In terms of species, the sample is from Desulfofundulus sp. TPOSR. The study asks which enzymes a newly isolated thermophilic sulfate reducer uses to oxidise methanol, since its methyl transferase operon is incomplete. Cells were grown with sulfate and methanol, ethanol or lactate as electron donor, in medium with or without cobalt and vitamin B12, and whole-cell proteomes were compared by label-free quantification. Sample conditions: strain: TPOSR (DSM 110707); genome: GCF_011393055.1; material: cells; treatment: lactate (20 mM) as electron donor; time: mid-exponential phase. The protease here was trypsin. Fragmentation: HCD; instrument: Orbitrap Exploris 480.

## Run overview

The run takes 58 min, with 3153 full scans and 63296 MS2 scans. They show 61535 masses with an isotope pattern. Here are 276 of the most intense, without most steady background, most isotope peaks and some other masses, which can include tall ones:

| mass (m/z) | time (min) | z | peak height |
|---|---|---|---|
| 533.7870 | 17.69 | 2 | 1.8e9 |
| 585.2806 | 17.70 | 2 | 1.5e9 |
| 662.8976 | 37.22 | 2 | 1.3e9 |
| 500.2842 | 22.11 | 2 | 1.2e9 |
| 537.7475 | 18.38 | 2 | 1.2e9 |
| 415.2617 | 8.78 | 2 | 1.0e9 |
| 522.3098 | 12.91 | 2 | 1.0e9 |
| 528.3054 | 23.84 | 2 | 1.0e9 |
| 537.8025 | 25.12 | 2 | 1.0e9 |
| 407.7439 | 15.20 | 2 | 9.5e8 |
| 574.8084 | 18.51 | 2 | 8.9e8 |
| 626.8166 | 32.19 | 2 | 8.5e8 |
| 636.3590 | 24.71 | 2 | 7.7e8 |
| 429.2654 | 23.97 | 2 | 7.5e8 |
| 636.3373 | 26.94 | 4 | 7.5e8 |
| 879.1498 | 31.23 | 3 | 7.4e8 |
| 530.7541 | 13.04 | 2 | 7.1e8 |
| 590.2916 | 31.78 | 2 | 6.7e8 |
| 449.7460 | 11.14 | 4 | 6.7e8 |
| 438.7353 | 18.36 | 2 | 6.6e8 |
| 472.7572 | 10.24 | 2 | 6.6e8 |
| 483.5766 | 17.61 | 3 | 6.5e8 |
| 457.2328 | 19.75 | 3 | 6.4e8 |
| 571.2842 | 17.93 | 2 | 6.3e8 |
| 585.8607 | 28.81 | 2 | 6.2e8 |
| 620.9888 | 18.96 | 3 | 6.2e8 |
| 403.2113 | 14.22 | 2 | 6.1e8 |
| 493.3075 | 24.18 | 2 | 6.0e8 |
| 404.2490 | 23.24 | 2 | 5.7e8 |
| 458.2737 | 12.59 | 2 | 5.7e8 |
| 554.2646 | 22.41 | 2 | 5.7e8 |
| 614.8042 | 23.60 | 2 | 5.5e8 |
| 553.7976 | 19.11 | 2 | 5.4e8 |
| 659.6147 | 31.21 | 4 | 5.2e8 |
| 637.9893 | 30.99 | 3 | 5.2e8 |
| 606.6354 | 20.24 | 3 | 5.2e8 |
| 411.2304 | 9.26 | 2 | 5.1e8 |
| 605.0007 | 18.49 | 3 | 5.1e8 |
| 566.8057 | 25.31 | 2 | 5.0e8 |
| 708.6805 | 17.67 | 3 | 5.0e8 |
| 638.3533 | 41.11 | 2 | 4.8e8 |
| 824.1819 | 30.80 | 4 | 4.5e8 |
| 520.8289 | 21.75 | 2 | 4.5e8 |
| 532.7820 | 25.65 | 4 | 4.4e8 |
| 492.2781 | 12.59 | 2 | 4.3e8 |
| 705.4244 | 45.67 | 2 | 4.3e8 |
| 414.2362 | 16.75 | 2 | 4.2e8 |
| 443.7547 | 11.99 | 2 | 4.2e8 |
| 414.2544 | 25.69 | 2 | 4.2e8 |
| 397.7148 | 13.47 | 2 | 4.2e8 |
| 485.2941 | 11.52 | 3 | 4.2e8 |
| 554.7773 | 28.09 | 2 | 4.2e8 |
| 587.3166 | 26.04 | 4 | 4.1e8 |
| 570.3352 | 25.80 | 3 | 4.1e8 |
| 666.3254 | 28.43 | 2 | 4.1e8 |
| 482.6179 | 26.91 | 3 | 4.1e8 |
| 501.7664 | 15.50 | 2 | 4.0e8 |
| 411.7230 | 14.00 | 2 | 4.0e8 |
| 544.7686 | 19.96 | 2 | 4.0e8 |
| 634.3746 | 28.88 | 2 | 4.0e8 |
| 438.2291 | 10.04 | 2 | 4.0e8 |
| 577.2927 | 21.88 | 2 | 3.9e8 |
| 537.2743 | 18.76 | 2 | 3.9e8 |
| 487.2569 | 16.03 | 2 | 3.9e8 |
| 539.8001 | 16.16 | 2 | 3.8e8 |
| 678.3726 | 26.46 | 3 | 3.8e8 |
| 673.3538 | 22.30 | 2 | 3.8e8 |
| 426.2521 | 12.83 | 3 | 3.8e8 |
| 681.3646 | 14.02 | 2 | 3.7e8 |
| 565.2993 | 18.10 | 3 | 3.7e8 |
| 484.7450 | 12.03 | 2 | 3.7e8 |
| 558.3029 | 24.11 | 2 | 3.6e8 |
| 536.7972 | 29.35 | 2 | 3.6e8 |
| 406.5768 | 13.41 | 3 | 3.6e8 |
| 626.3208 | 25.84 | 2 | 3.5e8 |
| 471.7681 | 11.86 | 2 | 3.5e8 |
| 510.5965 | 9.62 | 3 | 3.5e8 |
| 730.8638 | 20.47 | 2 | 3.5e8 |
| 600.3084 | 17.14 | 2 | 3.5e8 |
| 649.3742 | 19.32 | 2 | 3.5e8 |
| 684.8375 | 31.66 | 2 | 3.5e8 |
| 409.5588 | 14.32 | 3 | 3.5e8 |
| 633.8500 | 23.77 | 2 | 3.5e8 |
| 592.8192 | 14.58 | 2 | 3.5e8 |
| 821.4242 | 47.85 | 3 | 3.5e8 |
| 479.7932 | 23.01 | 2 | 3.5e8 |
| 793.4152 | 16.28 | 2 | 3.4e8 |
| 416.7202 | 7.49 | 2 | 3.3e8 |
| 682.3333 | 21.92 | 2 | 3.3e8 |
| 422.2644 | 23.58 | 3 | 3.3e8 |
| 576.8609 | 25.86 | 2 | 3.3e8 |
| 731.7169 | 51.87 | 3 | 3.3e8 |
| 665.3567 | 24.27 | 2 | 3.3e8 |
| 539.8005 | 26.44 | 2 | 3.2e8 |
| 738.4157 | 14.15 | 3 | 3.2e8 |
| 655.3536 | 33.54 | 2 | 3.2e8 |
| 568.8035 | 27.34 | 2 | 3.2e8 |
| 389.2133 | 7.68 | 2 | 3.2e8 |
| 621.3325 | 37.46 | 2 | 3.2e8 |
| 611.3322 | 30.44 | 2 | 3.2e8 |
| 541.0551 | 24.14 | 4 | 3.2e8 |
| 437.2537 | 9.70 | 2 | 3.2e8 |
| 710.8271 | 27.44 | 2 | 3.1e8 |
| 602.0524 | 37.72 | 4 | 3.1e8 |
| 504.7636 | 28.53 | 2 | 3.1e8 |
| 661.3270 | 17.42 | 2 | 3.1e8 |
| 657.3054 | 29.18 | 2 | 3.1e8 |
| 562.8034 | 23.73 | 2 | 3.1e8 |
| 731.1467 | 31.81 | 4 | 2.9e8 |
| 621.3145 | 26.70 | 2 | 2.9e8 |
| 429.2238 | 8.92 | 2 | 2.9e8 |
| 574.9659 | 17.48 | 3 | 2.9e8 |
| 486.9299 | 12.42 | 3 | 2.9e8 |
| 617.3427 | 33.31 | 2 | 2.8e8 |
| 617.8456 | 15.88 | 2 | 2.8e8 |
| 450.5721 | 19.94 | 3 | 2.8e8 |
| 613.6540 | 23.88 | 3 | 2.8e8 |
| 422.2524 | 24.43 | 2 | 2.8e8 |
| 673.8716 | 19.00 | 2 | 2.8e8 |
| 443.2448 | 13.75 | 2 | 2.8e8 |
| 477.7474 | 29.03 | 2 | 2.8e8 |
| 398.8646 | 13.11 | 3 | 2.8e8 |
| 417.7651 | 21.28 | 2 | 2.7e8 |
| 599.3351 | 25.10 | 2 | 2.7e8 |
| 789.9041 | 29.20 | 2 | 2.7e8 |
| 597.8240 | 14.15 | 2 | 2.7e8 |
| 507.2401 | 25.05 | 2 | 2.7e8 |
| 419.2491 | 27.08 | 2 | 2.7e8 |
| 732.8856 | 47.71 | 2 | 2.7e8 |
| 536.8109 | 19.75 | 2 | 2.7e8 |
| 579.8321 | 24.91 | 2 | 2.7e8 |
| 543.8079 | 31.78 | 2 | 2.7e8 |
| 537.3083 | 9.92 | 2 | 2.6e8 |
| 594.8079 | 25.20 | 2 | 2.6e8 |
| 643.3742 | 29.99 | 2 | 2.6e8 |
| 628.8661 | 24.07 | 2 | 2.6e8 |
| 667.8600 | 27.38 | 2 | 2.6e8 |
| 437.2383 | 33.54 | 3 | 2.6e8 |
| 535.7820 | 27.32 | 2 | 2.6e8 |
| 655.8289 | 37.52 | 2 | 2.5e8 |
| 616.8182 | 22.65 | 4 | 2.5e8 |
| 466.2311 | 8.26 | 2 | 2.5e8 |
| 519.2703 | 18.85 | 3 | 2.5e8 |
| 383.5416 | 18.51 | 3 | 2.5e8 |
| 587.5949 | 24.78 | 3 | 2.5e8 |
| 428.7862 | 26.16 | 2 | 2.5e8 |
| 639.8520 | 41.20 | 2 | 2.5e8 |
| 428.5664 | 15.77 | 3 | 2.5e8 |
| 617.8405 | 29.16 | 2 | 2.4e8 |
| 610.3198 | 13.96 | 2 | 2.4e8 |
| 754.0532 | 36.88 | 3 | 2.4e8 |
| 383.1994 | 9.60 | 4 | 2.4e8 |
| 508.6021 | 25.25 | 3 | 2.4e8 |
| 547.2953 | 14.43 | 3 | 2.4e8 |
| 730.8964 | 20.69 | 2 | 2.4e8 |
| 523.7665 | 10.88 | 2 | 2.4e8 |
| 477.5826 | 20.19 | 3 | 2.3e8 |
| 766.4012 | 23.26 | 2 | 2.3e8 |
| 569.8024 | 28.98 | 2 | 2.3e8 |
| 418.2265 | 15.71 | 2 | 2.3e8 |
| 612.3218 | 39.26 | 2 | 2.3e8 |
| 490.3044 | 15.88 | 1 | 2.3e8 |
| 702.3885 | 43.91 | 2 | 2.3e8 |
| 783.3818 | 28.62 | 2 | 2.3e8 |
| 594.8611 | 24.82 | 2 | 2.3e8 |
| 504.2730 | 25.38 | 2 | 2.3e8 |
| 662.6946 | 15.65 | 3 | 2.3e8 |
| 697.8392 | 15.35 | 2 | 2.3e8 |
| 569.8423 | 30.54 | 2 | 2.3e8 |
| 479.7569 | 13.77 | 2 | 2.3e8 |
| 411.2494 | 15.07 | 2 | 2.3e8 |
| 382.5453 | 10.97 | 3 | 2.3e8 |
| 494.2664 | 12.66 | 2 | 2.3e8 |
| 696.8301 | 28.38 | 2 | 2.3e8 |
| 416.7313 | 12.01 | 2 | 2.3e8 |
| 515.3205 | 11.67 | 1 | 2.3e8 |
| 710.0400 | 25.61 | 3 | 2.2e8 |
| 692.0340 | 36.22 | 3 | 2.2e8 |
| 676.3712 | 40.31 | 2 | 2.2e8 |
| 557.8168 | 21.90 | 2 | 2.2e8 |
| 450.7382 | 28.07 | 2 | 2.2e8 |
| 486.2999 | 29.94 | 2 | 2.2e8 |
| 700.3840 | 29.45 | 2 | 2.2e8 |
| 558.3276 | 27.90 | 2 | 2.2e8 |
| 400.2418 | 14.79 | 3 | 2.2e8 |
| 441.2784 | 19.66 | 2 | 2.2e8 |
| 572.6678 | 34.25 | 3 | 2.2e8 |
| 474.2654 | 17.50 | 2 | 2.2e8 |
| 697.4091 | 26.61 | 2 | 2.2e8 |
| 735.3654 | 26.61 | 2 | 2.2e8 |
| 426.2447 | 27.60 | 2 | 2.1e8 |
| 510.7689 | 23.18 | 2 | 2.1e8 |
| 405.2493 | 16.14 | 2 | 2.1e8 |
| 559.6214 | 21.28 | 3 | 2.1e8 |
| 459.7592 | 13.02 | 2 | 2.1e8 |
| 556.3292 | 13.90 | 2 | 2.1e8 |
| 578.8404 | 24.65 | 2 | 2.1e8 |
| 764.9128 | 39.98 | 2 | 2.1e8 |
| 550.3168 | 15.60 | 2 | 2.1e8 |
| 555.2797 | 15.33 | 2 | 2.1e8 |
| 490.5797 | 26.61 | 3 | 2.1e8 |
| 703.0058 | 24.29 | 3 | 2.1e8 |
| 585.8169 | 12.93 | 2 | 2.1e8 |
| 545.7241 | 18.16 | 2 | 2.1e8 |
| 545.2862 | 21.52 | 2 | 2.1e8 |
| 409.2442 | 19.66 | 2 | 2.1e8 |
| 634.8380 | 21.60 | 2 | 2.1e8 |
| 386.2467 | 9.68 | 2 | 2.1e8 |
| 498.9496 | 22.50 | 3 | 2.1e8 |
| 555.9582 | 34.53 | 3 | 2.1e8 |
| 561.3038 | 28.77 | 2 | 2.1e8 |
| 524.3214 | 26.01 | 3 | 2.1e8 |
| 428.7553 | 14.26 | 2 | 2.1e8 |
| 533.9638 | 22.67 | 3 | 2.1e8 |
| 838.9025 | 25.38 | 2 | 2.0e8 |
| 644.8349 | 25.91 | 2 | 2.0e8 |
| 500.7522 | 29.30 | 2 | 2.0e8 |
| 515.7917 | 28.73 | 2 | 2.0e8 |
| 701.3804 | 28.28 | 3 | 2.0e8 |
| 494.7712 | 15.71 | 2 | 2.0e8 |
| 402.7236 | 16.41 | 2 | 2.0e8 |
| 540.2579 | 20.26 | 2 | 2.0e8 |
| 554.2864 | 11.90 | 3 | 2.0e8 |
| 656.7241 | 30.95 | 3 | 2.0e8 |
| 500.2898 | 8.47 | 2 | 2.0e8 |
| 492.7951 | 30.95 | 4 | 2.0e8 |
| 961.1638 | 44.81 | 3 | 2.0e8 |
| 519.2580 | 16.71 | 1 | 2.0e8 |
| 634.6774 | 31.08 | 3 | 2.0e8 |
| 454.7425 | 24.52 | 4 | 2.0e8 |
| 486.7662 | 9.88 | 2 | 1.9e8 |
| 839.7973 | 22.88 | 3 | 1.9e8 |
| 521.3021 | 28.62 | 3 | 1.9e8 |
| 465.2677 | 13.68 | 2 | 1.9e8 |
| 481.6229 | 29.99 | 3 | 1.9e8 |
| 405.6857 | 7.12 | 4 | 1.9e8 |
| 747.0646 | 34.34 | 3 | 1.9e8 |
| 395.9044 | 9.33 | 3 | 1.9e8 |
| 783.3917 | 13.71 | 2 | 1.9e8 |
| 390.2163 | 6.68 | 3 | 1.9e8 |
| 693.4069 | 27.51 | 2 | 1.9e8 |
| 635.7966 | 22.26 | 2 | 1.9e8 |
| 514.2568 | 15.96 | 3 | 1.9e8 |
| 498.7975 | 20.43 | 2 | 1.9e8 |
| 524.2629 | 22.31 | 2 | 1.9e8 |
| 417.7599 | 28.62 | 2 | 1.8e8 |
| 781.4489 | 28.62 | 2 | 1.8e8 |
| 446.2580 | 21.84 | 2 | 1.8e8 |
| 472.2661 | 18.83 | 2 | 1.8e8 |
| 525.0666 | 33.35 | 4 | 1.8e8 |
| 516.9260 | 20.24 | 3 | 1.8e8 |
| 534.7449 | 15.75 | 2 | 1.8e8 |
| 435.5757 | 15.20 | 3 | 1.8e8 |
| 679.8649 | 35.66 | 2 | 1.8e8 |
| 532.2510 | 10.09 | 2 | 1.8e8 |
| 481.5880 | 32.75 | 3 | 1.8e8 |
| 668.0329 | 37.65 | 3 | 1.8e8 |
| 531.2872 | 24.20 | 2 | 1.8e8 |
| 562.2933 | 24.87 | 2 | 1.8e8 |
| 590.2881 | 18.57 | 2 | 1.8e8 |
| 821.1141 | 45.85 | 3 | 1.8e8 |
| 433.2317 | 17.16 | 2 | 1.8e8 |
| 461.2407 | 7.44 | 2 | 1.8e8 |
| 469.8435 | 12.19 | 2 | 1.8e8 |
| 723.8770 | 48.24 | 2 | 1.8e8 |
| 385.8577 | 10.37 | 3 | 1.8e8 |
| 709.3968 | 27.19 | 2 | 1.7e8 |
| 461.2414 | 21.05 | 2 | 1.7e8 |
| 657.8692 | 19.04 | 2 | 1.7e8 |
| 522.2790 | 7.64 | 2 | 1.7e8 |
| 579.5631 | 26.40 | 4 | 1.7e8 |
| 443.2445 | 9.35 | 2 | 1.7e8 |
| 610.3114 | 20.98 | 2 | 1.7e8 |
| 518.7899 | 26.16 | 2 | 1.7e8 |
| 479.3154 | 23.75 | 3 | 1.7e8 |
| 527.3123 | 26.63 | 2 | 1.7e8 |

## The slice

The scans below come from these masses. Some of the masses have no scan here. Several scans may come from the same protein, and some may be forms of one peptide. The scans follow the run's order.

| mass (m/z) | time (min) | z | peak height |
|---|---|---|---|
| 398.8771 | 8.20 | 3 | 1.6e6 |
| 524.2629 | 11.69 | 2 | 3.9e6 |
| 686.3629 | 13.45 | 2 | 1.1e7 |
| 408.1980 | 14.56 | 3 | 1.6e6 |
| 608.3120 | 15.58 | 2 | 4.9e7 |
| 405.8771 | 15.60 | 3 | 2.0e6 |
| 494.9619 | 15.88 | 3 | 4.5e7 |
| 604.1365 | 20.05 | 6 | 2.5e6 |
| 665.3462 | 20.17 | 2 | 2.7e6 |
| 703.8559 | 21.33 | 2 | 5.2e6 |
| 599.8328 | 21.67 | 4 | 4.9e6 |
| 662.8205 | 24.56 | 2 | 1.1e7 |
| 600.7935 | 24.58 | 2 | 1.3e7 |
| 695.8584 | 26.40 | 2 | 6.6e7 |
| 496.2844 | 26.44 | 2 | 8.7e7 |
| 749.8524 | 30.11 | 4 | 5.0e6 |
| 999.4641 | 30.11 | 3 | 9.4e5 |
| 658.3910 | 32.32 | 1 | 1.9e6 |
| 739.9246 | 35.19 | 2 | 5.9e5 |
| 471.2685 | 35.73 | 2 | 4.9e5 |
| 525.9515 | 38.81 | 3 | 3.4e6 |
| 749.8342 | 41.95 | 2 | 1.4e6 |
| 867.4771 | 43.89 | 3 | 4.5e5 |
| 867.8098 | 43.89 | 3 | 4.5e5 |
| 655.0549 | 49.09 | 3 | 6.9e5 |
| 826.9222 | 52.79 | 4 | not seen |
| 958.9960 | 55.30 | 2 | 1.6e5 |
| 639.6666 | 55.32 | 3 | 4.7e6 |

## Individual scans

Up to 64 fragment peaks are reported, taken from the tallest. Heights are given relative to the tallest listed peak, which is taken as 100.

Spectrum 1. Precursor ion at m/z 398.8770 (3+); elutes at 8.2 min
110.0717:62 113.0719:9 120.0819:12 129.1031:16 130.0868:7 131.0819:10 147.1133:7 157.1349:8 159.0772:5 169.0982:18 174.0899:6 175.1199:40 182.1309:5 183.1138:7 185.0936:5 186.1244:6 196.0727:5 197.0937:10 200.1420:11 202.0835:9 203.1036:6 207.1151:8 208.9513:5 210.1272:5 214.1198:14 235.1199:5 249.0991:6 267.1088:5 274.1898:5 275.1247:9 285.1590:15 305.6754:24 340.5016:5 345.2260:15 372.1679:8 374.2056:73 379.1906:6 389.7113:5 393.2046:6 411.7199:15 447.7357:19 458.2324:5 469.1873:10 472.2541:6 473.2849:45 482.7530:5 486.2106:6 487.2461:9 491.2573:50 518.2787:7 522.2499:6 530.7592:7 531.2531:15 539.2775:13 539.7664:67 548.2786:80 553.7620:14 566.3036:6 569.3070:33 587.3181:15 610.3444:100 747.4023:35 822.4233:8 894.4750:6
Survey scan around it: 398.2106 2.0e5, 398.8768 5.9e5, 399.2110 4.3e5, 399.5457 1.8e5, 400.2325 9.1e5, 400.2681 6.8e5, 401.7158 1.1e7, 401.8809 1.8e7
ID: VNSFHHQAVR
Probability: 99%
Fragment assignments:
110.07 immonium H
120.08 immonium F
174.09 internal NS-CO
175.12 y(1)
186.12 a(2)
197.09 b(2)-NH3
202.08 internal NS
214.12 b(2)
274.19 y(2)
275.12 internal HH
305.68 y(5)(2+)
345.23 y(3)
372.17 internal SFH
374.21 y(6)(2+)
393.20 p-NH3(3+)
447.74 y(7)(2+)
473.28 y(4)
486.21 internal NSFH
491.26 y(8)(2+)
539.28 y(9)-H2O(2+)
539.77 y(9)-NH3(2+)
548.28 y(9)(2+)
610.34 y(5)
747.40 y(6)
894.48 y(7)

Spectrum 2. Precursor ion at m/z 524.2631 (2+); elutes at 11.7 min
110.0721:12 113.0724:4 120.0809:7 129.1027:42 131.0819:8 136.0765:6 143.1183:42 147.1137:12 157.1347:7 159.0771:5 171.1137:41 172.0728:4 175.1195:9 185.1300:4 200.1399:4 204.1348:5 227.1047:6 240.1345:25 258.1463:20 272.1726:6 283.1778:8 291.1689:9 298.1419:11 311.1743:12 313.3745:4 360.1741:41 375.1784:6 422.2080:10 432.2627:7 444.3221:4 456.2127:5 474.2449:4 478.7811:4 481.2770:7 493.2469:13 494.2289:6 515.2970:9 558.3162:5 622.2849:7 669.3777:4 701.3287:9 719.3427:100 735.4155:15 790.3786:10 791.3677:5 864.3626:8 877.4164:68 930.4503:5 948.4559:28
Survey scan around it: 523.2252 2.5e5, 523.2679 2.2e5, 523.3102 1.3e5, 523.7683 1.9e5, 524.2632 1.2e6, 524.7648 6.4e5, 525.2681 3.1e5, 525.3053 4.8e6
ID: VASAPEAMSGK
Probability: 99%
Fragment assignments:
129.10 y(1)-H2O
131.08 internal AS-CO
143.12 a(2)
147.11 y(1)
159.08 internal AS
171.11 b(2)
204.13 y(2)
227.10 internal PE
240.13 b(3)-H2O
258.15 b(3)
291.17 y(3)
298.14 internal APE
311.17 b(4)-H2O
360.17 y(7)(2+)
422.21 y(4)
493.25 y(5)
622.28 y(6)
701.33 y(7)-H2O
719.34 y(7)
790.38 y(8)
877.42 y(9)
930.45 y(10)-H2O
948.46 y(10)

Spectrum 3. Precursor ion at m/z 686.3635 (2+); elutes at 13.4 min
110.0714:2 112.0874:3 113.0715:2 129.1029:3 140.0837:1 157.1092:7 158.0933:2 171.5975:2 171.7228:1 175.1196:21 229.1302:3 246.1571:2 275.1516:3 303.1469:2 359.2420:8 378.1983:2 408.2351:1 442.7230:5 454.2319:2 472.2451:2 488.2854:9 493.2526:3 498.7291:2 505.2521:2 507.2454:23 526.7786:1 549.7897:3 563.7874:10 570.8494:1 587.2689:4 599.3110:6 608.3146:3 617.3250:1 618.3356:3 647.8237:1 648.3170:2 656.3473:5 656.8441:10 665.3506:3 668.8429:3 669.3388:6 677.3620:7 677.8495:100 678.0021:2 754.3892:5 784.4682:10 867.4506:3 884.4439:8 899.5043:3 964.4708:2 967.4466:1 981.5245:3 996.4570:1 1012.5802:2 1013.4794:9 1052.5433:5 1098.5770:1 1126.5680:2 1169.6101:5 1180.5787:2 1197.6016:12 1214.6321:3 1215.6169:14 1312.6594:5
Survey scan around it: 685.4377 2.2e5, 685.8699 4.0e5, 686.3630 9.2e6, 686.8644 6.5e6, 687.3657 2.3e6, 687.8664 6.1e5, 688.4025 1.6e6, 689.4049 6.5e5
ID: RYANLHEEIAR
Probability: 99%
Fragment assignments:
110.07 immonium H
112.09 immonium R-NH3
157.11 y(1)-H2O
158.09 y(1)-NH3
175.12 y(1)
229.13 y(2)-NH3
246.16 y(2)
303.15 b(2)-NH3
359.24 y(3)
378.20 b(6)(2+)
442.72 b(7)(2+)
488.29 y(4)
498.73 b(8)-NH3(2+)
505.25 b(4)
507.25 b(8)(2+)
526.78 y(9)(2+)
563.79 b(9)(2+)
599.31 b(10)(2+)
608.31 y(10)(2+)
617.33 y(5)
618.34 b(5)
677.36 p-H2O(2+)
677.85 p-NH3(2+)
754.39 y(6)
884.44 b(7)
964.47 y(8)-NH3
981.52 y(8)
996.46 b(8)-NH3
1013.48 b(8)
1052.54 y(9)
1098.58 a(9)
1126.57 b(9)
1169.61 a(10)
1180.58 b(10)-NH3
1197.60 b(10)
1215.62 y(10)
Looks chimeric with: DDKLDPVVGREK (2+), giving b(4) 472.25, b(5) 587.27, y(7) 784.47, y(9) 1012.58

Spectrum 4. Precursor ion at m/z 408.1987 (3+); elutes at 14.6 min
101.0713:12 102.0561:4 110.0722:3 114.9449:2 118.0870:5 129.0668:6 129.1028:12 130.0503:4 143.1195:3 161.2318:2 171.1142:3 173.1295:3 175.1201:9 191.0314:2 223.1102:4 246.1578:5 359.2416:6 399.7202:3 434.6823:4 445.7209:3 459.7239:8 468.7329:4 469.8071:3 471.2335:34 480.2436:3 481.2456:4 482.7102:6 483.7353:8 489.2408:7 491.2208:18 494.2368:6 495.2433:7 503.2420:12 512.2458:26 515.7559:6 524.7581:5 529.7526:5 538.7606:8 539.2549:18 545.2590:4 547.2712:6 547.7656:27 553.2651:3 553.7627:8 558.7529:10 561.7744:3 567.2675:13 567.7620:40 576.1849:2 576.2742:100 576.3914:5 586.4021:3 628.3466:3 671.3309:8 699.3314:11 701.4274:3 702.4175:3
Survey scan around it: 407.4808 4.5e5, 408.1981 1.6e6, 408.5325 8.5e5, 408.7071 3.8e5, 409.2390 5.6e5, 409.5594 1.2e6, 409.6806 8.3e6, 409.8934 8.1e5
ID: AGLLNKPAGESQ, carrying a calcium ion in place of two protons (+37.947 Da) at an undetermined site
Probability: 90%
Fragment assignments:
101.07 a(2)
129.07 b(2)
130.05 y(1)-NH3
143.12 internal GL-CO
171.11 internal GL
434.68 y(8)(2+)
482.71 y(9)-NH3(2+)
491.22 y(9)(2+)
495.24 b(10)(2+)
529.75 b(11)-H2O(2+)
538.76 b(11)(2+)
539.25 y(10)-NH3(2+)
547.77 y(10)(2+)
567.27 y(11)-H2O(2+)
567.76 y(11)-NH3(2+)
576.27 y(11)(2+)

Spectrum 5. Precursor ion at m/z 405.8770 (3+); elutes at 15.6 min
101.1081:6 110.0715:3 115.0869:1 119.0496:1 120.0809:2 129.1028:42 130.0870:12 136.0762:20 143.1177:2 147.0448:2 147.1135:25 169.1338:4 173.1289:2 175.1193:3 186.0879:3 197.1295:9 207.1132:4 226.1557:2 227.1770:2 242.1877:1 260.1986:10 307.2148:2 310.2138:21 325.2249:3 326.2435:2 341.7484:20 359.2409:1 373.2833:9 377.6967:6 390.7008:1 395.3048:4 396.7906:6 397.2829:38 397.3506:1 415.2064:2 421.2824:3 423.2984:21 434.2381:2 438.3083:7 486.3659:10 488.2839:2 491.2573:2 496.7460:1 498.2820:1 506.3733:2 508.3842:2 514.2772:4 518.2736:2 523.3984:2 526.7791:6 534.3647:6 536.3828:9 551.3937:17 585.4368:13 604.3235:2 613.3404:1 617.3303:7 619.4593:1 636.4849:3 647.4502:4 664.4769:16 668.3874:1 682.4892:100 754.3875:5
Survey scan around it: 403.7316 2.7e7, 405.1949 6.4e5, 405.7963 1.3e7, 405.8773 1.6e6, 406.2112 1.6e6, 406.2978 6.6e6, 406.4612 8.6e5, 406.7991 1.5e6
Against scan 3, the neutral mass is about 156.10 Da lighter. The peaks in common include that scan's y(1), y(3), y(4), y(5), y(6) and y(9)(2+).
ID: YANLHEEIAR
Probability: 90%
Fragment assignments:
110.07 immonium H
136.08 immonium Y
175.12 y(1)
207.11 a(2)
359.24 y(3)
377.70 y(6)(2+)
434.24 y(7)(2+)
488.28 y(4)
491.26 y(8)(2+)
526.78 y(9)(2+)
617.33 y(5)
754.39 y(6)
Looks chimeric with: KPVIILK (2+), giving y(1) 147.11, b(2) 226.16, y(2) 260.20, b(3) 325.22, y(3) 373.28, b(4) 438.31, y(4) 486.37, b(5) 551.39, y(5) 585.44, b(6) 664.48, y(6) 682.49

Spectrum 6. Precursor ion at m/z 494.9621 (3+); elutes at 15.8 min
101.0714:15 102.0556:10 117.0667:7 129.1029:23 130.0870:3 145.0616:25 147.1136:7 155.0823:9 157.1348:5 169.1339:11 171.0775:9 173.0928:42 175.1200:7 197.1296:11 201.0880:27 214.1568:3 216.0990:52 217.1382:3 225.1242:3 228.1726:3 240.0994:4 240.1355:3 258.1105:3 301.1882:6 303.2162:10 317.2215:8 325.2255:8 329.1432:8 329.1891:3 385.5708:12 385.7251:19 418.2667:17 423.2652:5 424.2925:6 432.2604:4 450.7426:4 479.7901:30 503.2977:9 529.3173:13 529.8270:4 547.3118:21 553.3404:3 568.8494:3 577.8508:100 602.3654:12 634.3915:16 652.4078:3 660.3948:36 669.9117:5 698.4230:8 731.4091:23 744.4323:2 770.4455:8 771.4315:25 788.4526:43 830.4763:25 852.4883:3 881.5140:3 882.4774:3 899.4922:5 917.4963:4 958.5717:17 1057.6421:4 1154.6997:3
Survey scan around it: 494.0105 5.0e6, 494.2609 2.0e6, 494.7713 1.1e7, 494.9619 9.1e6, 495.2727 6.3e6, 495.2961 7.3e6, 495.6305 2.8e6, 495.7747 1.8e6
ID: SGALPVKVEVAEKR
Probability: 99%
Fragment assignments:
102.06 immonium E
117.07 a(2)
145.06 b(2)
169.13 internal PV-CO
175.12 y(1)
197.13 internal PV
216.10 b(3)
228.17 internal VK
303.22 y(2)
325.23 internal PVK
423.27 y(11)(3+)
424.29 internal PVKV
432.26 y(3)
479.79 y(8)(2+)
503.30 y(4)
553.34 internal PVKVE
568.85 y(10)-H2O(2+)
577.85 y(10)(2+)
602.37 y(5)
634.39 y(11)(2+)
652.41 internal PVKVEV
669.91 y(12)(2+)
698.42 y(13)(2+)
731.41 y(6)
830.48 y(7)
881.51 b(9)
958.57 y(8)
1057.64 y(9)
1154.70 y(10)
Looks chimeric with: AEQLETGLK (2+), giving y(1) 147.11, b(2) 201.09, y(3) 317.22, y(4) 418.27, y(5) 547.31, y(6) 660.39, y(7) 788.45, y(8) 917.50

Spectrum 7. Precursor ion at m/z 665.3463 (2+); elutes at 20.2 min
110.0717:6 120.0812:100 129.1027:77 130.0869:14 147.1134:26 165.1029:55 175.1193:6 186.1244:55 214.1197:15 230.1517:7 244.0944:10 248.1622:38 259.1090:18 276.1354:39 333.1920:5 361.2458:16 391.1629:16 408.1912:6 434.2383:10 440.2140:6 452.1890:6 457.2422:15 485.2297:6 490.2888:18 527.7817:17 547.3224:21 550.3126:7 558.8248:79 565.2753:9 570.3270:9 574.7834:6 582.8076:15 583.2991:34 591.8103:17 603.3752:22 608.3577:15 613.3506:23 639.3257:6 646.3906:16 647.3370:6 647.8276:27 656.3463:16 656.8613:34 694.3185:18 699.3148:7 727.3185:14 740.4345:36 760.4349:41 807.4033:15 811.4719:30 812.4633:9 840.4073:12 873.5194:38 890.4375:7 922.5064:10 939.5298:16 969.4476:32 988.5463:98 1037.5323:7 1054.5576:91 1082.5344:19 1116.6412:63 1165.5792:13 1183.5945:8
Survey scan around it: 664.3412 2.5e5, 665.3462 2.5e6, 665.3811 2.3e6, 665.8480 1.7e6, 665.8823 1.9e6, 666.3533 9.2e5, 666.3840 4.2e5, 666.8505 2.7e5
ID: FQDQAHLEITK
Probability: 99%
Fragment assignments:
110.07 immonium H
120.08 immonium F
129.10 y(1)-H2O
130.09 y(1)-NH3
147.11 y(1)
230.15 y(2)-H2O
244.09 internal QD
248.16 y(2)
259.11 b(2)-NH3
276.14 b(2)
361.25 y(3)
391.16 b(3)
452.19 internal DQAH
485.23 b(8)(2+)
490.29 y(4)
527.78 y(9)(2+)
582.81 y(10)-H2O(2+)
583.30 y(10)-NH3(2+)
591.81 y(10)(2+)
603.38 y(5)
656.35 p-H2O(2+)
727.32 b(6)
740.43 y(6)
811.47 y(7)
840.41 b(7)
922.51 y(8)-NH3
939.53 y(8)
969.45 b(8)
1037.53 y(9)-NH3
1054.56 y(9)
1082.53 b(9)
1165.58 b(10)-H2O

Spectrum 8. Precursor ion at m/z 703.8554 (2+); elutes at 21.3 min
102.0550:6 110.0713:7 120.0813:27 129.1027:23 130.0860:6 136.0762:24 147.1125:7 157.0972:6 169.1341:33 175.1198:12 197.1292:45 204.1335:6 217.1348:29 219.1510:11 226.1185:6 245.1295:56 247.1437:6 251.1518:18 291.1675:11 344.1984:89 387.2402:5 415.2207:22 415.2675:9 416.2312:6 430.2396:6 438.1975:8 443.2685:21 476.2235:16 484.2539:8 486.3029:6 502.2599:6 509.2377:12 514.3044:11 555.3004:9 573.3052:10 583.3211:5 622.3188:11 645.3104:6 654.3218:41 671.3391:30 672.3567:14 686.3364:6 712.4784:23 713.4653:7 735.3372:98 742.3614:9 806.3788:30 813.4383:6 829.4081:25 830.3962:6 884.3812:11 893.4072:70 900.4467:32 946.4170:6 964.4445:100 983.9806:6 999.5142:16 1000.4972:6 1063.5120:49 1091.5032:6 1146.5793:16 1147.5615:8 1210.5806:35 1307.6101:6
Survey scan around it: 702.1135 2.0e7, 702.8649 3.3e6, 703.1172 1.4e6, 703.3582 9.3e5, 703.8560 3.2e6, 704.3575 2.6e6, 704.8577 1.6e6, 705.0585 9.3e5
Against scan 2, this peptide measures about 359.18 Da heavier. The peaks in common include that scan's y(1), y(2) and y(3).
ID: VPFVASAPEAM(ox)SGK
Probability: 99%
Fragment assignments:
102.06 immonium E
120.08 immonium F
129.10 y(1)-H2O
130.09 y(1)-NH3
147.11 y(1)
169.13 a(2)
197.13 b(2)
204.13 y(2)
217.13 internal PF-CO
219.15 internal FV-CO
245.13 internal PF
247.14 internal FV
291.17 y(3)
344.20 b(3)
443.27 b(4)
509.24 y(5)
514.30 b(5)
573.31 internal PFVASA
583.32 b(6)-H2O
622.32 y(13)-CH4SO(2+)
645.31 y(13)-H2O(2+)
654.32 y(13)(2+)
671.34 y(7)-CH4SO
735.34 y(7)
806.38 y(8)
829.41 y(9)-CH4SO
893.41 y(9)
900.45 y(10)-CH4SO
964.44 y(10)
999.51 y(11)-CH4SO
1063.51 y(11)
1146.58 y(12)-CH4SO
1210.58 y(12)

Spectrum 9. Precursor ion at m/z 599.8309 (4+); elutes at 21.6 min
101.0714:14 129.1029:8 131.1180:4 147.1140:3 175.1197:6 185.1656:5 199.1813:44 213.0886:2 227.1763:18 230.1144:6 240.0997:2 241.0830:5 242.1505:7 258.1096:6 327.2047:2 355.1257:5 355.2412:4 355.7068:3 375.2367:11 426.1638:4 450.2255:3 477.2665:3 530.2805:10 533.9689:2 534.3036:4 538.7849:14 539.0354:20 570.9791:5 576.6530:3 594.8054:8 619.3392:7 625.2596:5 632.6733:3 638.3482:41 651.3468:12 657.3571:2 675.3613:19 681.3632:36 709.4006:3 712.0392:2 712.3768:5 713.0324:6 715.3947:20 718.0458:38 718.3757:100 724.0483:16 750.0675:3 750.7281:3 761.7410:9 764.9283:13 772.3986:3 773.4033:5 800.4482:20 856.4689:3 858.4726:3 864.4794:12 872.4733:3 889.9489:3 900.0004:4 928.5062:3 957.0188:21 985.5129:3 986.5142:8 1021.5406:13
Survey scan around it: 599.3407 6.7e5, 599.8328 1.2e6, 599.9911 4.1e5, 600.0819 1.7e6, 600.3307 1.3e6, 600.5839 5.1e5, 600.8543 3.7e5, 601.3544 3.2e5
ID: ILQEGGAQAVKLEGGQEVAD(me)TIR
Probability: 50%
Alternative assignments: ILQEGGAQAVKLEGGQE(me)VADTIR [35%]; none of these [15%]
Localization is not certain.
Fragment assignments under the best match:
101.07 immonium Q
175.12 y(1)
199.18 a(2)
227.18 b(2)
230.11 internal QE-CO
240.10 internal QE-H2O
242.15 internal LQ
258.11 internal QE
355.24 b(3)
477.27 y(13)(3+)
530.28 y(10)(2+)
533.97 y(15)(3+)
534.30 y(15)(3+) 13C
576.65 y(16)(3+)
594.81 y(11)(2+)
619.34 y(18)(3+)
638.35 y(19)(3+)
651.35 y(12)(2+)
681.36 y(20)(3+)
715.39 y(13)(2+)
724.05 y(21)(3+)
761.74 y(22)(3+)
764.93 y(14)(2+)
800.45 y(15)(2+)
864.48 y(16)(2+)
900.00 y(17)(2+)
928.51 y(18)(2+)
957.02 y(19)(2+)
985.51 y(9)-NH3
1021.54 y(20)(2+)

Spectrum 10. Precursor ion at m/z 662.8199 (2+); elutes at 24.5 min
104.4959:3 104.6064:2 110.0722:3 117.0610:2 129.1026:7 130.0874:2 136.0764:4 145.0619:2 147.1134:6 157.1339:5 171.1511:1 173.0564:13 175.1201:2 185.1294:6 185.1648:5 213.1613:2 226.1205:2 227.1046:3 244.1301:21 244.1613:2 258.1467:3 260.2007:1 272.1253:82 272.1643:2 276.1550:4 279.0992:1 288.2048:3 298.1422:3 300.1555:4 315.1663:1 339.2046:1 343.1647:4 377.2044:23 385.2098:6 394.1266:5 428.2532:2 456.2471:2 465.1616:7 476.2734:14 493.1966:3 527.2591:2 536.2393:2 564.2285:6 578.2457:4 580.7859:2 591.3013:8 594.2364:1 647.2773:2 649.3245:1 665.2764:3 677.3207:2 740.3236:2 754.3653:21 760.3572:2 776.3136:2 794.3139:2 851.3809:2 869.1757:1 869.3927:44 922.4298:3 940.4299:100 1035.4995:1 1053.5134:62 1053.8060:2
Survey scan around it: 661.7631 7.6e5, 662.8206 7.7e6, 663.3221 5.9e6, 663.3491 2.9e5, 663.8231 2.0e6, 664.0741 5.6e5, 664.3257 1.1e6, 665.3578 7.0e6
ID: DGVIADYDVTEK
Probability: 99%
Fragment assignments:
129.10 y(1)-H2O
130.09 y(1)-NH3
136.08 immonium Y
145.06 a(2)
147.11 y(1)
157.13 internal IA-CO
173.06 b(2)
185.13 internal IA
185.16 internal VI-CO
213.16 internal VI
244.13 a(3)
258.15 y(2)-H2O
272.13 b(3)
276.16 y(2)
279.10 internal DY
300.16 internal IAD
377.20 y(3)
385.21 b(4)
394.13 internal DYD
428.25 a(5)
456.25 b(5)
465.16 internal ADYD
476.27 y(4)
493.20 internal DYDV
527.26 y(9)(2+)
591.30 y(5)
754.37 y(6)
851.38 y(7)-H2O
869.39 y(7)
940.43 y(8)
1035.50 y(9)-H2O
1053.51 y(9)

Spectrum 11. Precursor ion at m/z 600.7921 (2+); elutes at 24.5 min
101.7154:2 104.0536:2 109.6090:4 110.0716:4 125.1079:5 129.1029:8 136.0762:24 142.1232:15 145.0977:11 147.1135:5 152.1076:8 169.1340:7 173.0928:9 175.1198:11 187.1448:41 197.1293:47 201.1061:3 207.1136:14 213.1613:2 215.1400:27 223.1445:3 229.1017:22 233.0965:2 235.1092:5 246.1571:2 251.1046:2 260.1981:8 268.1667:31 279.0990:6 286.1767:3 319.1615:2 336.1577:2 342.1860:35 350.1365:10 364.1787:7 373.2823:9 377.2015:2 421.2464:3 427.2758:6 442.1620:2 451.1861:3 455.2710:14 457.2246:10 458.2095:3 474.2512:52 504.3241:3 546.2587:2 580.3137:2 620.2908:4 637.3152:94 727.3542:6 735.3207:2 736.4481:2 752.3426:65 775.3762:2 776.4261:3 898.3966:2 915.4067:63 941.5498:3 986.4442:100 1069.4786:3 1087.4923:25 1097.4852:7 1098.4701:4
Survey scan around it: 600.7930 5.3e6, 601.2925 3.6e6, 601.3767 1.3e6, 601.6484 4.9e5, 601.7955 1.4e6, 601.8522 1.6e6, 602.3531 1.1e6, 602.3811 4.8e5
ID: LTAYDYPMAR
Probability: 99%
Fragment assignments:
104.05 immonium M
136.08 immonium Y
145.10 internal TA-CO
173.09 internal TA
175.12 y(1)
187.14 a(2)
197.13 b(2)-H2O
201.11 internal PM-CO
207.11 internal AY-CO
215.14 b(2)
229.10 internal PM
235.11 internal AY
246.16 y(2)
251.10 internal YD-CO
268.17 b(3)-H2O
279.10 internal YD
286.18 b(3)
319.16 y(5)(2+)
336.16 internal TAY
350.14 internal AYD
377.20 y(3)
442.16 internal YDY
451.19 internal TAYD
457.22 y(4)-NH3
458.21 y(7)(2+)
474.25 y(4)
546.26 b(5)-H2O
620.29 y(5)-NH3
637.32 y(5)
735.32 y(6)-NH3
752.34 y(6)
915.41 y(7)
986.44 y(8)
1069.48 y(9)-H2O
1087.49 y(9)

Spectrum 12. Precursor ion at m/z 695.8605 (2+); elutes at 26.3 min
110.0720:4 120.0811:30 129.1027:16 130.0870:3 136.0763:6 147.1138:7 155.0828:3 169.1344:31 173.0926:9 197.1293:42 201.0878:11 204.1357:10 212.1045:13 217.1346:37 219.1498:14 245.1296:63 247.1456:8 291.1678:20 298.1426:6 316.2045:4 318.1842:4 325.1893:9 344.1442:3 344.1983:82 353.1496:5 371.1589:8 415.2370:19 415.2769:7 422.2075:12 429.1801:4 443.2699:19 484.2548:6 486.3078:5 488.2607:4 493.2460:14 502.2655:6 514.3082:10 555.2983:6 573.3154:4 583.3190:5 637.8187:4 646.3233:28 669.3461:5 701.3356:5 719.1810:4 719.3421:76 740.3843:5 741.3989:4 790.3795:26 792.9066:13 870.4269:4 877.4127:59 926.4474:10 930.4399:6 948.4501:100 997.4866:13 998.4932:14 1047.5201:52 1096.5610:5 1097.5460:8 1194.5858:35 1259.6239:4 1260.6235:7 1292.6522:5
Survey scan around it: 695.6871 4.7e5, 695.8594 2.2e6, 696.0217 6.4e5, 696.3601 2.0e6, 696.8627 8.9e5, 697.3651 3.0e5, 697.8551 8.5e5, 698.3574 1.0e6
Compared with scan 8, this peptide measures about 15.99 Da lighter. The peaks in common include scan 8's b(2), b(3), b(4), b(5), y(1), y(2) and y(3). Shifted by that mass: scan 8's y(5) to 493.25, y(7) to 719.34, y(8) to 790.38, y(9) to 877.41, y(10) to 948.45.
ID: VPFVASAPEAMSGK
Probability: 99%
Fragment assignments:
120.08 immonium F
129.10 y(1)-H2O
130.09 y(1)-NH3
147.11 y(1)
169.13 a(2)
197.13 b(2)
204.14 y(2)
217.13 internal PF-CO
219.15 internal FV-CO
245.13 internal PF
247.15 internal FV
291.17 y(3)
298.14 internal APE
316.20 a(3)
318.18 internal FVA
344.20 b(3)
415.24 internal PFVA
422.21 y(4)
429.18 internal PEAM
443.27 b(4)
486.31 a(5)
493.25 y(5)
502.27 internal PFVAS
514.31 b(5)
646.32 y(13)(2+)
701.34 y(7)-H2O
719.34 y(7)
790.38 y(8)
877.41 y(9)
930.44 y(10)-H2O
948.45 y(10)
1047.52 y(11)
1194.59 y(12)
Looks chimeric with: AETSIPNLYVAGEASGGVHGR (3+), giving b(2) 201.09, y(7) 669.35, y(8) 740.38, y(10) 926.45, y(11) 997.49, y(12) 1096.56, y(13) 1259.62

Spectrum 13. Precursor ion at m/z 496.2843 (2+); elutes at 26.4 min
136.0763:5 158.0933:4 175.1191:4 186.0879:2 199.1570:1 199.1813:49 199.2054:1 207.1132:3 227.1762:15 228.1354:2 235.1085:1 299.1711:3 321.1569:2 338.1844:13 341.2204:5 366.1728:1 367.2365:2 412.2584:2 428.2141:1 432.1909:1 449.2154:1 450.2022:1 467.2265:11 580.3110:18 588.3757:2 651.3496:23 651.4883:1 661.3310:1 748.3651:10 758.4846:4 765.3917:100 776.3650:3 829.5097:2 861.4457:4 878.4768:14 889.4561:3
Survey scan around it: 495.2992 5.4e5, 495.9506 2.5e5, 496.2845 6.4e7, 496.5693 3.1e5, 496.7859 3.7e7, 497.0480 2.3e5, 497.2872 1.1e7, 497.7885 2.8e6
ID: LLNALEYR
Probability: 99%
Fragment assignments:
136.08 immonium Y
158.09 y(1)-NH3
175.12 y(1)
186.09 internal NA
199.18 a(2)
227.18 b(2)
228.14 internal LN
299.17 internal LNA
321.16 y(2)-NH3
338.18 y(2)
341.22 b(3)
412.26 b(4)
428.21 internal NALE
449.22 y(3)-H2O
450.20 y(3)-NH3
467.23 y(3)
580.31 y(4)
651.35 y(5)
748.37 y(6)-NH3
765.39 y(6)
861.45 y(7)-NH3
878.48 y(7)

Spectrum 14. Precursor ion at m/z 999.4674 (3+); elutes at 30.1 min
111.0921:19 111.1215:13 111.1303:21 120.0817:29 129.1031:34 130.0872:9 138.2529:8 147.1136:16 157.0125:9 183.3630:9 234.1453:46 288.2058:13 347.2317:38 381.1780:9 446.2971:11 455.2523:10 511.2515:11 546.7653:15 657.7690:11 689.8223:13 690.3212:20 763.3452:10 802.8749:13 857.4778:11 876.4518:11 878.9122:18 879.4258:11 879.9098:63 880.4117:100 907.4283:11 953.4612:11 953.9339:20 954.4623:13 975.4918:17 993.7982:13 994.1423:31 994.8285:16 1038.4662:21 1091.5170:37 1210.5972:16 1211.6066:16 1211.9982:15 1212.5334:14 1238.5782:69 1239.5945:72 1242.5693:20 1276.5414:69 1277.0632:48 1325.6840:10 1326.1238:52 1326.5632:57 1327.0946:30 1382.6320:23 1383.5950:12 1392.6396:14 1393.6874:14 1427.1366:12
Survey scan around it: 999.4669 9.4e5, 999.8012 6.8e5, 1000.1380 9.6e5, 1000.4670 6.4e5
ID: AYREEVQSGAFPGPEHGFDMSEEVLSK
Probability: 90%
Fragment assignments:
120.08 immonium F
129.10 y(1)-H2O
130.09 y(1)-NH3
147.11 y(1)
234.15 y(2)
347.23 y(3)
381.18 internal PGPE
446.30 y(4)
689.82 y(12)(2+)
690.32 y(12)(2+) 13C
802.87 y(14)(2+)
879.91 y(16)(2+)
880.41 y(16)(2+) 13C
993.80 p-NH3(3+)
1091.52 b(10)
1210.60 a(11)
1211.61 a(11) 13C
1238.58 b(11)
1392.64 b(13)

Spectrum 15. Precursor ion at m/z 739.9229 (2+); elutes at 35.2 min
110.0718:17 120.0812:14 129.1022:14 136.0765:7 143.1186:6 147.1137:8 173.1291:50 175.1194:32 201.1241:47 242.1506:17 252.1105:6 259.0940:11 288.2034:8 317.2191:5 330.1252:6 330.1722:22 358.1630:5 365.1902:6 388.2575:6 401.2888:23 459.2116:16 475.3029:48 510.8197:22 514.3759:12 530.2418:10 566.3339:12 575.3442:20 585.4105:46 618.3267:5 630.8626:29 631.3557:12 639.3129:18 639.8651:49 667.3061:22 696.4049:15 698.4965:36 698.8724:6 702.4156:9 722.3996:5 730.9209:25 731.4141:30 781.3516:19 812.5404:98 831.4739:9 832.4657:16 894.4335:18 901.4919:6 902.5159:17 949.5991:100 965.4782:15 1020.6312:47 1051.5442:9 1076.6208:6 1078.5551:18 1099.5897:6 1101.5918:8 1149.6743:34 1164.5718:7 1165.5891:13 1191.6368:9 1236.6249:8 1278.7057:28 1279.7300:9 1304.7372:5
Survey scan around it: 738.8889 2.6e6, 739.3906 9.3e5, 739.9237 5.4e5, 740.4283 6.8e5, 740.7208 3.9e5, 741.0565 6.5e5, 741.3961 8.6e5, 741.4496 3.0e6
ID: SLEEAHNIAILLR
Probability: 99%
Fragment assignments:
110.07 immonium H
173.13 a(2)
175.12 y(1)
201.12 b(2)
252.11 internal HN
259.09 internal EE
288.20 y(2)
330.17 b(3)
401.29 y(3)
459.21 b(4)
475.30 y(8)(2+)
510.82 y(9)(2+)
514.38 y(4)
530.24 b(5)
566.33 y(10)-H2O(2+)
575.34 y(10)(2+)
585.41 y(5)
630.86 y(11)-H2O(2+)
631.36 y(11)-NH3(2+)
639.31 a(6)
639.87 y(11)(2+)
667.31 b(6)
696.40 y(12)(2+)
698.50 y(6)
730.92 p-H2O(2+)
731.41 p-NH3(2+)
781.35 b(7)
812.54 y(7)
894.43 b(8)
949.60 y(8)
965.48 b(9)
1020.63 y(9)
1078.56 b(10)
1149.67 y(10)
1191.64 b(11)
1278.71 y(11)
1304.74 b(12)

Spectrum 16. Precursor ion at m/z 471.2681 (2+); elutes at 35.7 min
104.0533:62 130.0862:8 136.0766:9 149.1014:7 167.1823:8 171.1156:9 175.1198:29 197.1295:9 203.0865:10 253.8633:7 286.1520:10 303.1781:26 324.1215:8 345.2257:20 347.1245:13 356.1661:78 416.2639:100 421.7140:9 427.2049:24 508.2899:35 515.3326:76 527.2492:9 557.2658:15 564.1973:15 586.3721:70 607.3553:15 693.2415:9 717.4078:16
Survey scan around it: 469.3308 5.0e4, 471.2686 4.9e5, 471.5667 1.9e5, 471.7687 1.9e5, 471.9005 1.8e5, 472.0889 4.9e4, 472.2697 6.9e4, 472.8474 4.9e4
ID: (pyro)-QLMAVIQR
Probability: 99%
Fragment assignments:
104.05 immonium M
171.12 internal AV
175.12 y(1)
197.13 a(2)
203.09 internal MA
286.15 y(2)-NH3
303.18 y(2)
356.17 b(3)
416.26 y(3)
427.20 b(4)
515.33 y(4)
586.37 y(5)
717.41 y(6)

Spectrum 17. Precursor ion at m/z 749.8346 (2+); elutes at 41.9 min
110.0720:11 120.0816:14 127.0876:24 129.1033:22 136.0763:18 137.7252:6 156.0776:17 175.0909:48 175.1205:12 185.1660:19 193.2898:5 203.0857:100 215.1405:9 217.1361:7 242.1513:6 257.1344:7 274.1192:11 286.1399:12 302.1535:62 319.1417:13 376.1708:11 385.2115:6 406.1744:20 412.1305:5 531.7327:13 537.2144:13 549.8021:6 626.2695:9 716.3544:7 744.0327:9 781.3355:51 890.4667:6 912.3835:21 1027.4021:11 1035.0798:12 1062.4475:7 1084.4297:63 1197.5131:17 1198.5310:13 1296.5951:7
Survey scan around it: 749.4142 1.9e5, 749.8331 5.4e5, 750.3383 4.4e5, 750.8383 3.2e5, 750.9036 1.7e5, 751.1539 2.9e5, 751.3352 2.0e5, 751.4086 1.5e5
ID: AMVIGDMPFMSYH
Probability: 99%
Fragment assignments:
110.07 immonium H
120.08 immonium F
136.08 immonium Y
156.08 y(1)
175.09 a(2)
203.09 b(2)
286.14 internal IGD
302.15 b(3)
319.14 y(2)
376.17 internal MPF
385.21 internal VIGD
406.17 y(3)
537.21 y(4)
626.27 internal PFMSY
781.34 y(6)
912.38 y(7)
1027.40 y(8)
1084.43 y(9)
1197.51 y(10)
1296.60 y(11)

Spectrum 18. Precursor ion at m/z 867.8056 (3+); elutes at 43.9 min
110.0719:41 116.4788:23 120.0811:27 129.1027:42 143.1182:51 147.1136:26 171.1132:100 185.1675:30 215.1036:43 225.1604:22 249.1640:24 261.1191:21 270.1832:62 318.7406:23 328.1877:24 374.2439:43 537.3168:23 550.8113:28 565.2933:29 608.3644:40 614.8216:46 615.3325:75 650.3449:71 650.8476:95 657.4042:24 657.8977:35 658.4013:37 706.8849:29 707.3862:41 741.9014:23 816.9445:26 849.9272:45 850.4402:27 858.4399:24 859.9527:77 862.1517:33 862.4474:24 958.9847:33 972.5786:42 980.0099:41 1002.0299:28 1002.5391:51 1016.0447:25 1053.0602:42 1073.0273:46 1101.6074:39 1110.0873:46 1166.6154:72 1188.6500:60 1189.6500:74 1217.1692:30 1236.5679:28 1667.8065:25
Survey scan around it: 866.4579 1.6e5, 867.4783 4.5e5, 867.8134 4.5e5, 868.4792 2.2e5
ID: AVVINTHQ(deam)VHEAISESLEAVVGAVK
Probability: 65%
Alternative assignments: AVVIN(deam)THQVHEAISESLEAVVGAVK [30%]
Localization is not certain.
Fragment assignments under the best match:
110.07 immonium H
129.10 y(1)-H2O
143.12 a(2)
147.11 y(1)
171.11 b(2)
270.18 b(3)
374.24 y(4)
550.81 b(10)(2+)
615.33 b(11)(2+)
650.85 b(12)(2+)
707.39 b(13)(2+)
741.90 b(14)-H2O(2+)
849.93 b(16)-H2O(2+)
850.44 b(16)-NH3(2+)
972.58 y(10)
980.01 b(18)(2+)
1002.54 y(19)(2+)
1053.06 y(20)(2+)
1101.61 y(11)
1110.09 y(21)(2+)
1166.62 y(22)(2+)
1188.65 y(12)
1189.65 y(12) 13C

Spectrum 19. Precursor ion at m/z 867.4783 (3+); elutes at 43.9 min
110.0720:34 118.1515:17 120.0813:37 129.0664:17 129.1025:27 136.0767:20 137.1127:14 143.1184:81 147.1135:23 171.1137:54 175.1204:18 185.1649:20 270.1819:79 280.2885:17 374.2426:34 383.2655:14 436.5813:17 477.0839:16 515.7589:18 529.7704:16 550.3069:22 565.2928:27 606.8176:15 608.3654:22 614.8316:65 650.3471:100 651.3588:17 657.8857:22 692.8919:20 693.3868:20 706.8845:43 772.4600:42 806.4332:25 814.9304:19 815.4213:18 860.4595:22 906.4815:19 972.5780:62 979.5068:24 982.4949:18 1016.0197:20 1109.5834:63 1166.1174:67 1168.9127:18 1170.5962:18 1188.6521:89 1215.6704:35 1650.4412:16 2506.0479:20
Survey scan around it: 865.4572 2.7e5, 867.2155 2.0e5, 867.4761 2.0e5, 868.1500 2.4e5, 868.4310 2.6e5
ID: AVVINTHQVHEAISESLEAVVGAVK
Probability: 99%
Fragment assignments:
110.07 immonium H
129.07 internal GA
129.10 y(1)-H2O
143.12 a(2)
147.11 y(1)
171.11 b(2)
270.18 b(3)
374.24 y(4)
383.27 b(4)
550.31 b(10)(2+)
614.83 b(11)(2+)
650.35 b(12)(2+)
706.88 b(13)(2+)
772.46 y(8)
814.93 b(15)(2+)
906.48 b(17)-NH3(2+)
972.58 y(10)
979.51 b(18)(2+)
1109.58 y(21)(2+)
1166.12 y(22)(2+)
1188.65 y(12)
1215.67 y(23)(2+)

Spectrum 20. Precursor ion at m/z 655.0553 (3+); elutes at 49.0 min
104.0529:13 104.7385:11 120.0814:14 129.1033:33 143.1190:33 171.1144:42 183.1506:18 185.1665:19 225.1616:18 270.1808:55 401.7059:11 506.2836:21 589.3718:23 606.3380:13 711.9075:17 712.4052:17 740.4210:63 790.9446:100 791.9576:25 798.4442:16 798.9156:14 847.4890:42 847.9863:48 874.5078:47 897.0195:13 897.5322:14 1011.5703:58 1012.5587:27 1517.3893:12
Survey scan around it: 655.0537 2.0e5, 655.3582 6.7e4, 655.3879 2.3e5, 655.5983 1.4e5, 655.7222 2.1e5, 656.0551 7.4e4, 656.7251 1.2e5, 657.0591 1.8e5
ID: GIVLTGGGALLHGIDTLLSR
Probability: 90%
Fragment assignments:
143.12 a(2)
171.11 b(2)
270.18 b(3)
506.28 y(9)(2+)
589.37 y(5)
711.91 y(14)(2+)
712.41 y(14)(2+) 13C
740.42 y(15)(2+)
790.94 y(16)(2+)
847.49 y(17)(2+)
847.99 y(17)(2+) 13C
874.51 y(8)
897.02 y(18)(2+)
1011.57 y(9)

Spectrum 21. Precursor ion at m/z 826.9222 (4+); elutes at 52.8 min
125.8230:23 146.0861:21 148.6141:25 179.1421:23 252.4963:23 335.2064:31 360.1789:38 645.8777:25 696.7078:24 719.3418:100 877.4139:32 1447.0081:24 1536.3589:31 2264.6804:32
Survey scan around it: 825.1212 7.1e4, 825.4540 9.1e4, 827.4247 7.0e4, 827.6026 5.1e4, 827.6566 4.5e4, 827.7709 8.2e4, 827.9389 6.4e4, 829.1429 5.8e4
ID: AAELLM(ox)LMAEDLGVDTPKVPFVASAPEAMSGK
Probability: 30%
Alternative assignments: AAELLMLM(ox)AEDLGVDTPKVPFVASAPEAMSGK [30%]; none of these [40%]
Localization is not certain.
Fragment assignments under the best match:
146.09 y(3)(2+)
360.18 y(7)(2+)
719.34 y(7)
877.41 y(9)

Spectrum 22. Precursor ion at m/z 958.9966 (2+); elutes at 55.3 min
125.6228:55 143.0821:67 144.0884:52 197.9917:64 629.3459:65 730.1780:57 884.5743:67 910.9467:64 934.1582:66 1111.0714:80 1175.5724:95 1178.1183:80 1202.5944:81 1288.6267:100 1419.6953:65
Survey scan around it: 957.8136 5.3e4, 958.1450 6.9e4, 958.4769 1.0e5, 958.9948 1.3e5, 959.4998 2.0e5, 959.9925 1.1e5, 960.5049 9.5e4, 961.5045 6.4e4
ID: AAELLMLMAEDLGVDTPK
Probability: 60%
Alternative assignments: none of these [40%]
Fragment assignments:
143.08 b(2)
1175.57 y(11)
1288.63 y(12)
1419.70 y(13)

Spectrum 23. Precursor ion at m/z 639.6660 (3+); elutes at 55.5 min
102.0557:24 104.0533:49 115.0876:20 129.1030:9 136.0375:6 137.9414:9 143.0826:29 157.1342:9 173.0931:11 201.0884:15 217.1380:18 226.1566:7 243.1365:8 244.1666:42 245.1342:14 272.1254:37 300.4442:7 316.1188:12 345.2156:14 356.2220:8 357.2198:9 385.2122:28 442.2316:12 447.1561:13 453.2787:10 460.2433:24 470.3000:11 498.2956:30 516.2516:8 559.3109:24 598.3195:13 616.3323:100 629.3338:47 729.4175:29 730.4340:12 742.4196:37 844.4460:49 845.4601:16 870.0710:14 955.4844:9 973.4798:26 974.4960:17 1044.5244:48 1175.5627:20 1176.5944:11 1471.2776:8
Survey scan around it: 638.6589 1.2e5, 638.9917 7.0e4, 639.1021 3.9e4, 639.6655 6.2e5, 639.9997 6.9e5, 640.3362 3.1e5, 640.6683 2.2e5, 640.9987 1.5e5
ID: AAELLMLMAEDLGVDTPK
Probability: 99%
Fragment assignments:
102.06 immonium E
104.05 immonium M
115.09 a(2)
129.10 y(1)-H2O
143.08 b(2)
173.09 internal AE-CO
201.09 internal AE
217.14 internal LM-CO
226.16 y(2)-H2O
243.14 internal EL
244.17 y(2)
245.13 internal LM
272.13 b(3)
345.22 y(3)
356.22 internal ELL
385.21 b(4)
442.23 y(4)-H2O
447.16 internal MAED
460.24 y(4)
470.30 a(5)
498.30 b(5)
559.31 y(5)
598.32 y(6)-H2O
616.33 y(6)
629.33 b(6)
729.42 y(7)
742.42 b(7)
844.45 y(8)
955.48 y(9)-H2O
973.48 y(9)
1044.52 y(10)
1175.56 y(11)

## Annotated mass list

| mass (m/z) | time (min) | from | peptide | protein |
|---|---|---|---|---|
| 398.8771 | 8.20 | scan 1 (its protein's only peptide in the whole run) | VNSFHHQAVR | Gamma-glutamyl-gamma-aminobutyrate hydrolase family protein (A0A6N7ISS2) (rests on one peptide) |
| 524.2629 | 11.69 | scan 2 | VASAPEAMSGK | Carbon monoxide dehydrogenase (A0A1M6DNC7) |
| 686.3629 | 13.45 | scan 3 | RYANLHEEIAR | panB |
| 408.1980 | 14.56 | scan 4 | AGLLNKPAGESQ + a calcium ion in place of two protons (+37.947 Da) (site open) | rpsP |
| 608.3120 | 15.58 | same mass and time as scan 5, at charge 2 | YANLHEEIAR | panB |
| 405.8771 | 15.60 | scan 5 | YANLHEEIAR | panB |
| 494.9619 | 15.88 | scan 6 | SGALPVKVEVAEKR | secD |
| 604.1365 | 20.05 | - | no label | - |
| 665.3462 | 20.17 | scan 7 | FQDQAHLEITK | Carbon monoxide dehydrogenase (A0A1M6DNC7) |
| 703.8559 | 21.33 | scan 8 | VPFVASAPEAM(ox)SGK | Carbon monoxide dehydrogenase (A0A1M6DNC7) |
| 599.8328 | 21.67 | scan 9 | ILQEGGAQAVKLEGGQEVAD(me)TIR (only a guess) | panB, if the peptide is right |
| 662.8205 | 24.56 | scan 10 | DGVIADYDVTEK | mreB |
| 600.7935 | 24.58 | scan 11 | LTAYDYPMAR | panB |
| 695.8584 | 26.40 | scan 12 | VPFVASAPEAMSGK | Carbon monoxide dehydrogenase (A0A1M6DNC7) |
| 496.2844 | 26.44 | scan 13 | LLNALEYR | Carbon monoxide dehydrogenase (A0A1M6DNC7) |
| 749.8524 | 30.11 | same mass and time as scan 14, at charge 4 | AYREEVQSGAFPGPEHGFDMSEEVLSK | panB |
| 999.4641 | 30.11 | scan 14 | AYREEVQSGAFPGPEHGFDMSEEVLSK | panB |
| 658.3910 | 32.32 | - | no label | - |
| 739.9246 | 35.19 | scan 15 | SLEEAHNIAILLR | secD |
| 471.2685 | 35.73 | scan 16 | (pyro)-QLMAVIQR | secD |
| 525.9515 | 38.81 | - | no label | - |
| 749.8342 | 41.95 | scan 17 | AMVIGDMPFMSYH | panB |
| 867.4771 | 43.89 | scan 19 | AVVINTHQVHEAISESLEAVVGAVK | mreB |
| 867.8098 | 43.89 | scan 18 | AVVINTHQ(deam)VHEAISESLEAVVGAVK (site uncertain) | mreB |
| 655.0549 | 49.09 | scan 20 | GIVLTGGGALLHGIDTLLSR | mreB |
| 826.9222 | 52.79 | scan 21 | AAELLM(ox)LMAEDLGVDTPKVPFVASAPEAMSGK (only a guess) | Carbon monoxide dehydrogenase (A0A1M6DNC7), if the peptide is right |
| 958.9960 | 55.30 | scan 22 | AAELLMLMAEDLGVDTPK (uncertain) | Carbon monoxide dehydrogenase (A0A1M6DNC7), if the peptide is right |
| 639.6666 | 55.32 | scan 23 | AAELLMLMAEDLGVDTPK | Carbon monoxide dehydrogenase (A0A1M6DNC7) |

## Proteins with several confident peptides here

- Scans 2, 7, 8, 12, 13 and 23: 5 peptides of Carbon monoxide dehydrogenase (SAMN02745219_00981, A0A1M6DNC7, Desulfofundulus thermosubterraneus). These scans cover residues 475-485, 555-586 and 644-651 of its 673 residues. Scans 21 and 22 may belong here too.
- Scans 3, 5, 11, 14 and 17: 5 peptides of 3-methyl-2-oxobutanoate hydroxymethyltransferase (panB, A0A1M6DZG1, Desulfofundulus thermosubterraneus). These scans cover residues 24-33, 81-93, 236-246 and 250-276 of its 278 residues. Scan 9 may belong here too.
- Scans 6, 15 and 16: 3 peptides of Protein translocase subunit SecD (secD, A0A1M6H7R8, Desulfofundulus thermosubterraneus). These scans cover residues 75-82 and 211-237 of its 415 residues.
- Scans 10, 18, 19 and 20: 3 peptides of Cell shape-determining protein MreB (mreB, A0A1M6HPR8, Desulfofundulus thermosubterraneus). These scans cover residues 69-80, 239-263 and 281-300 of its 347 residues.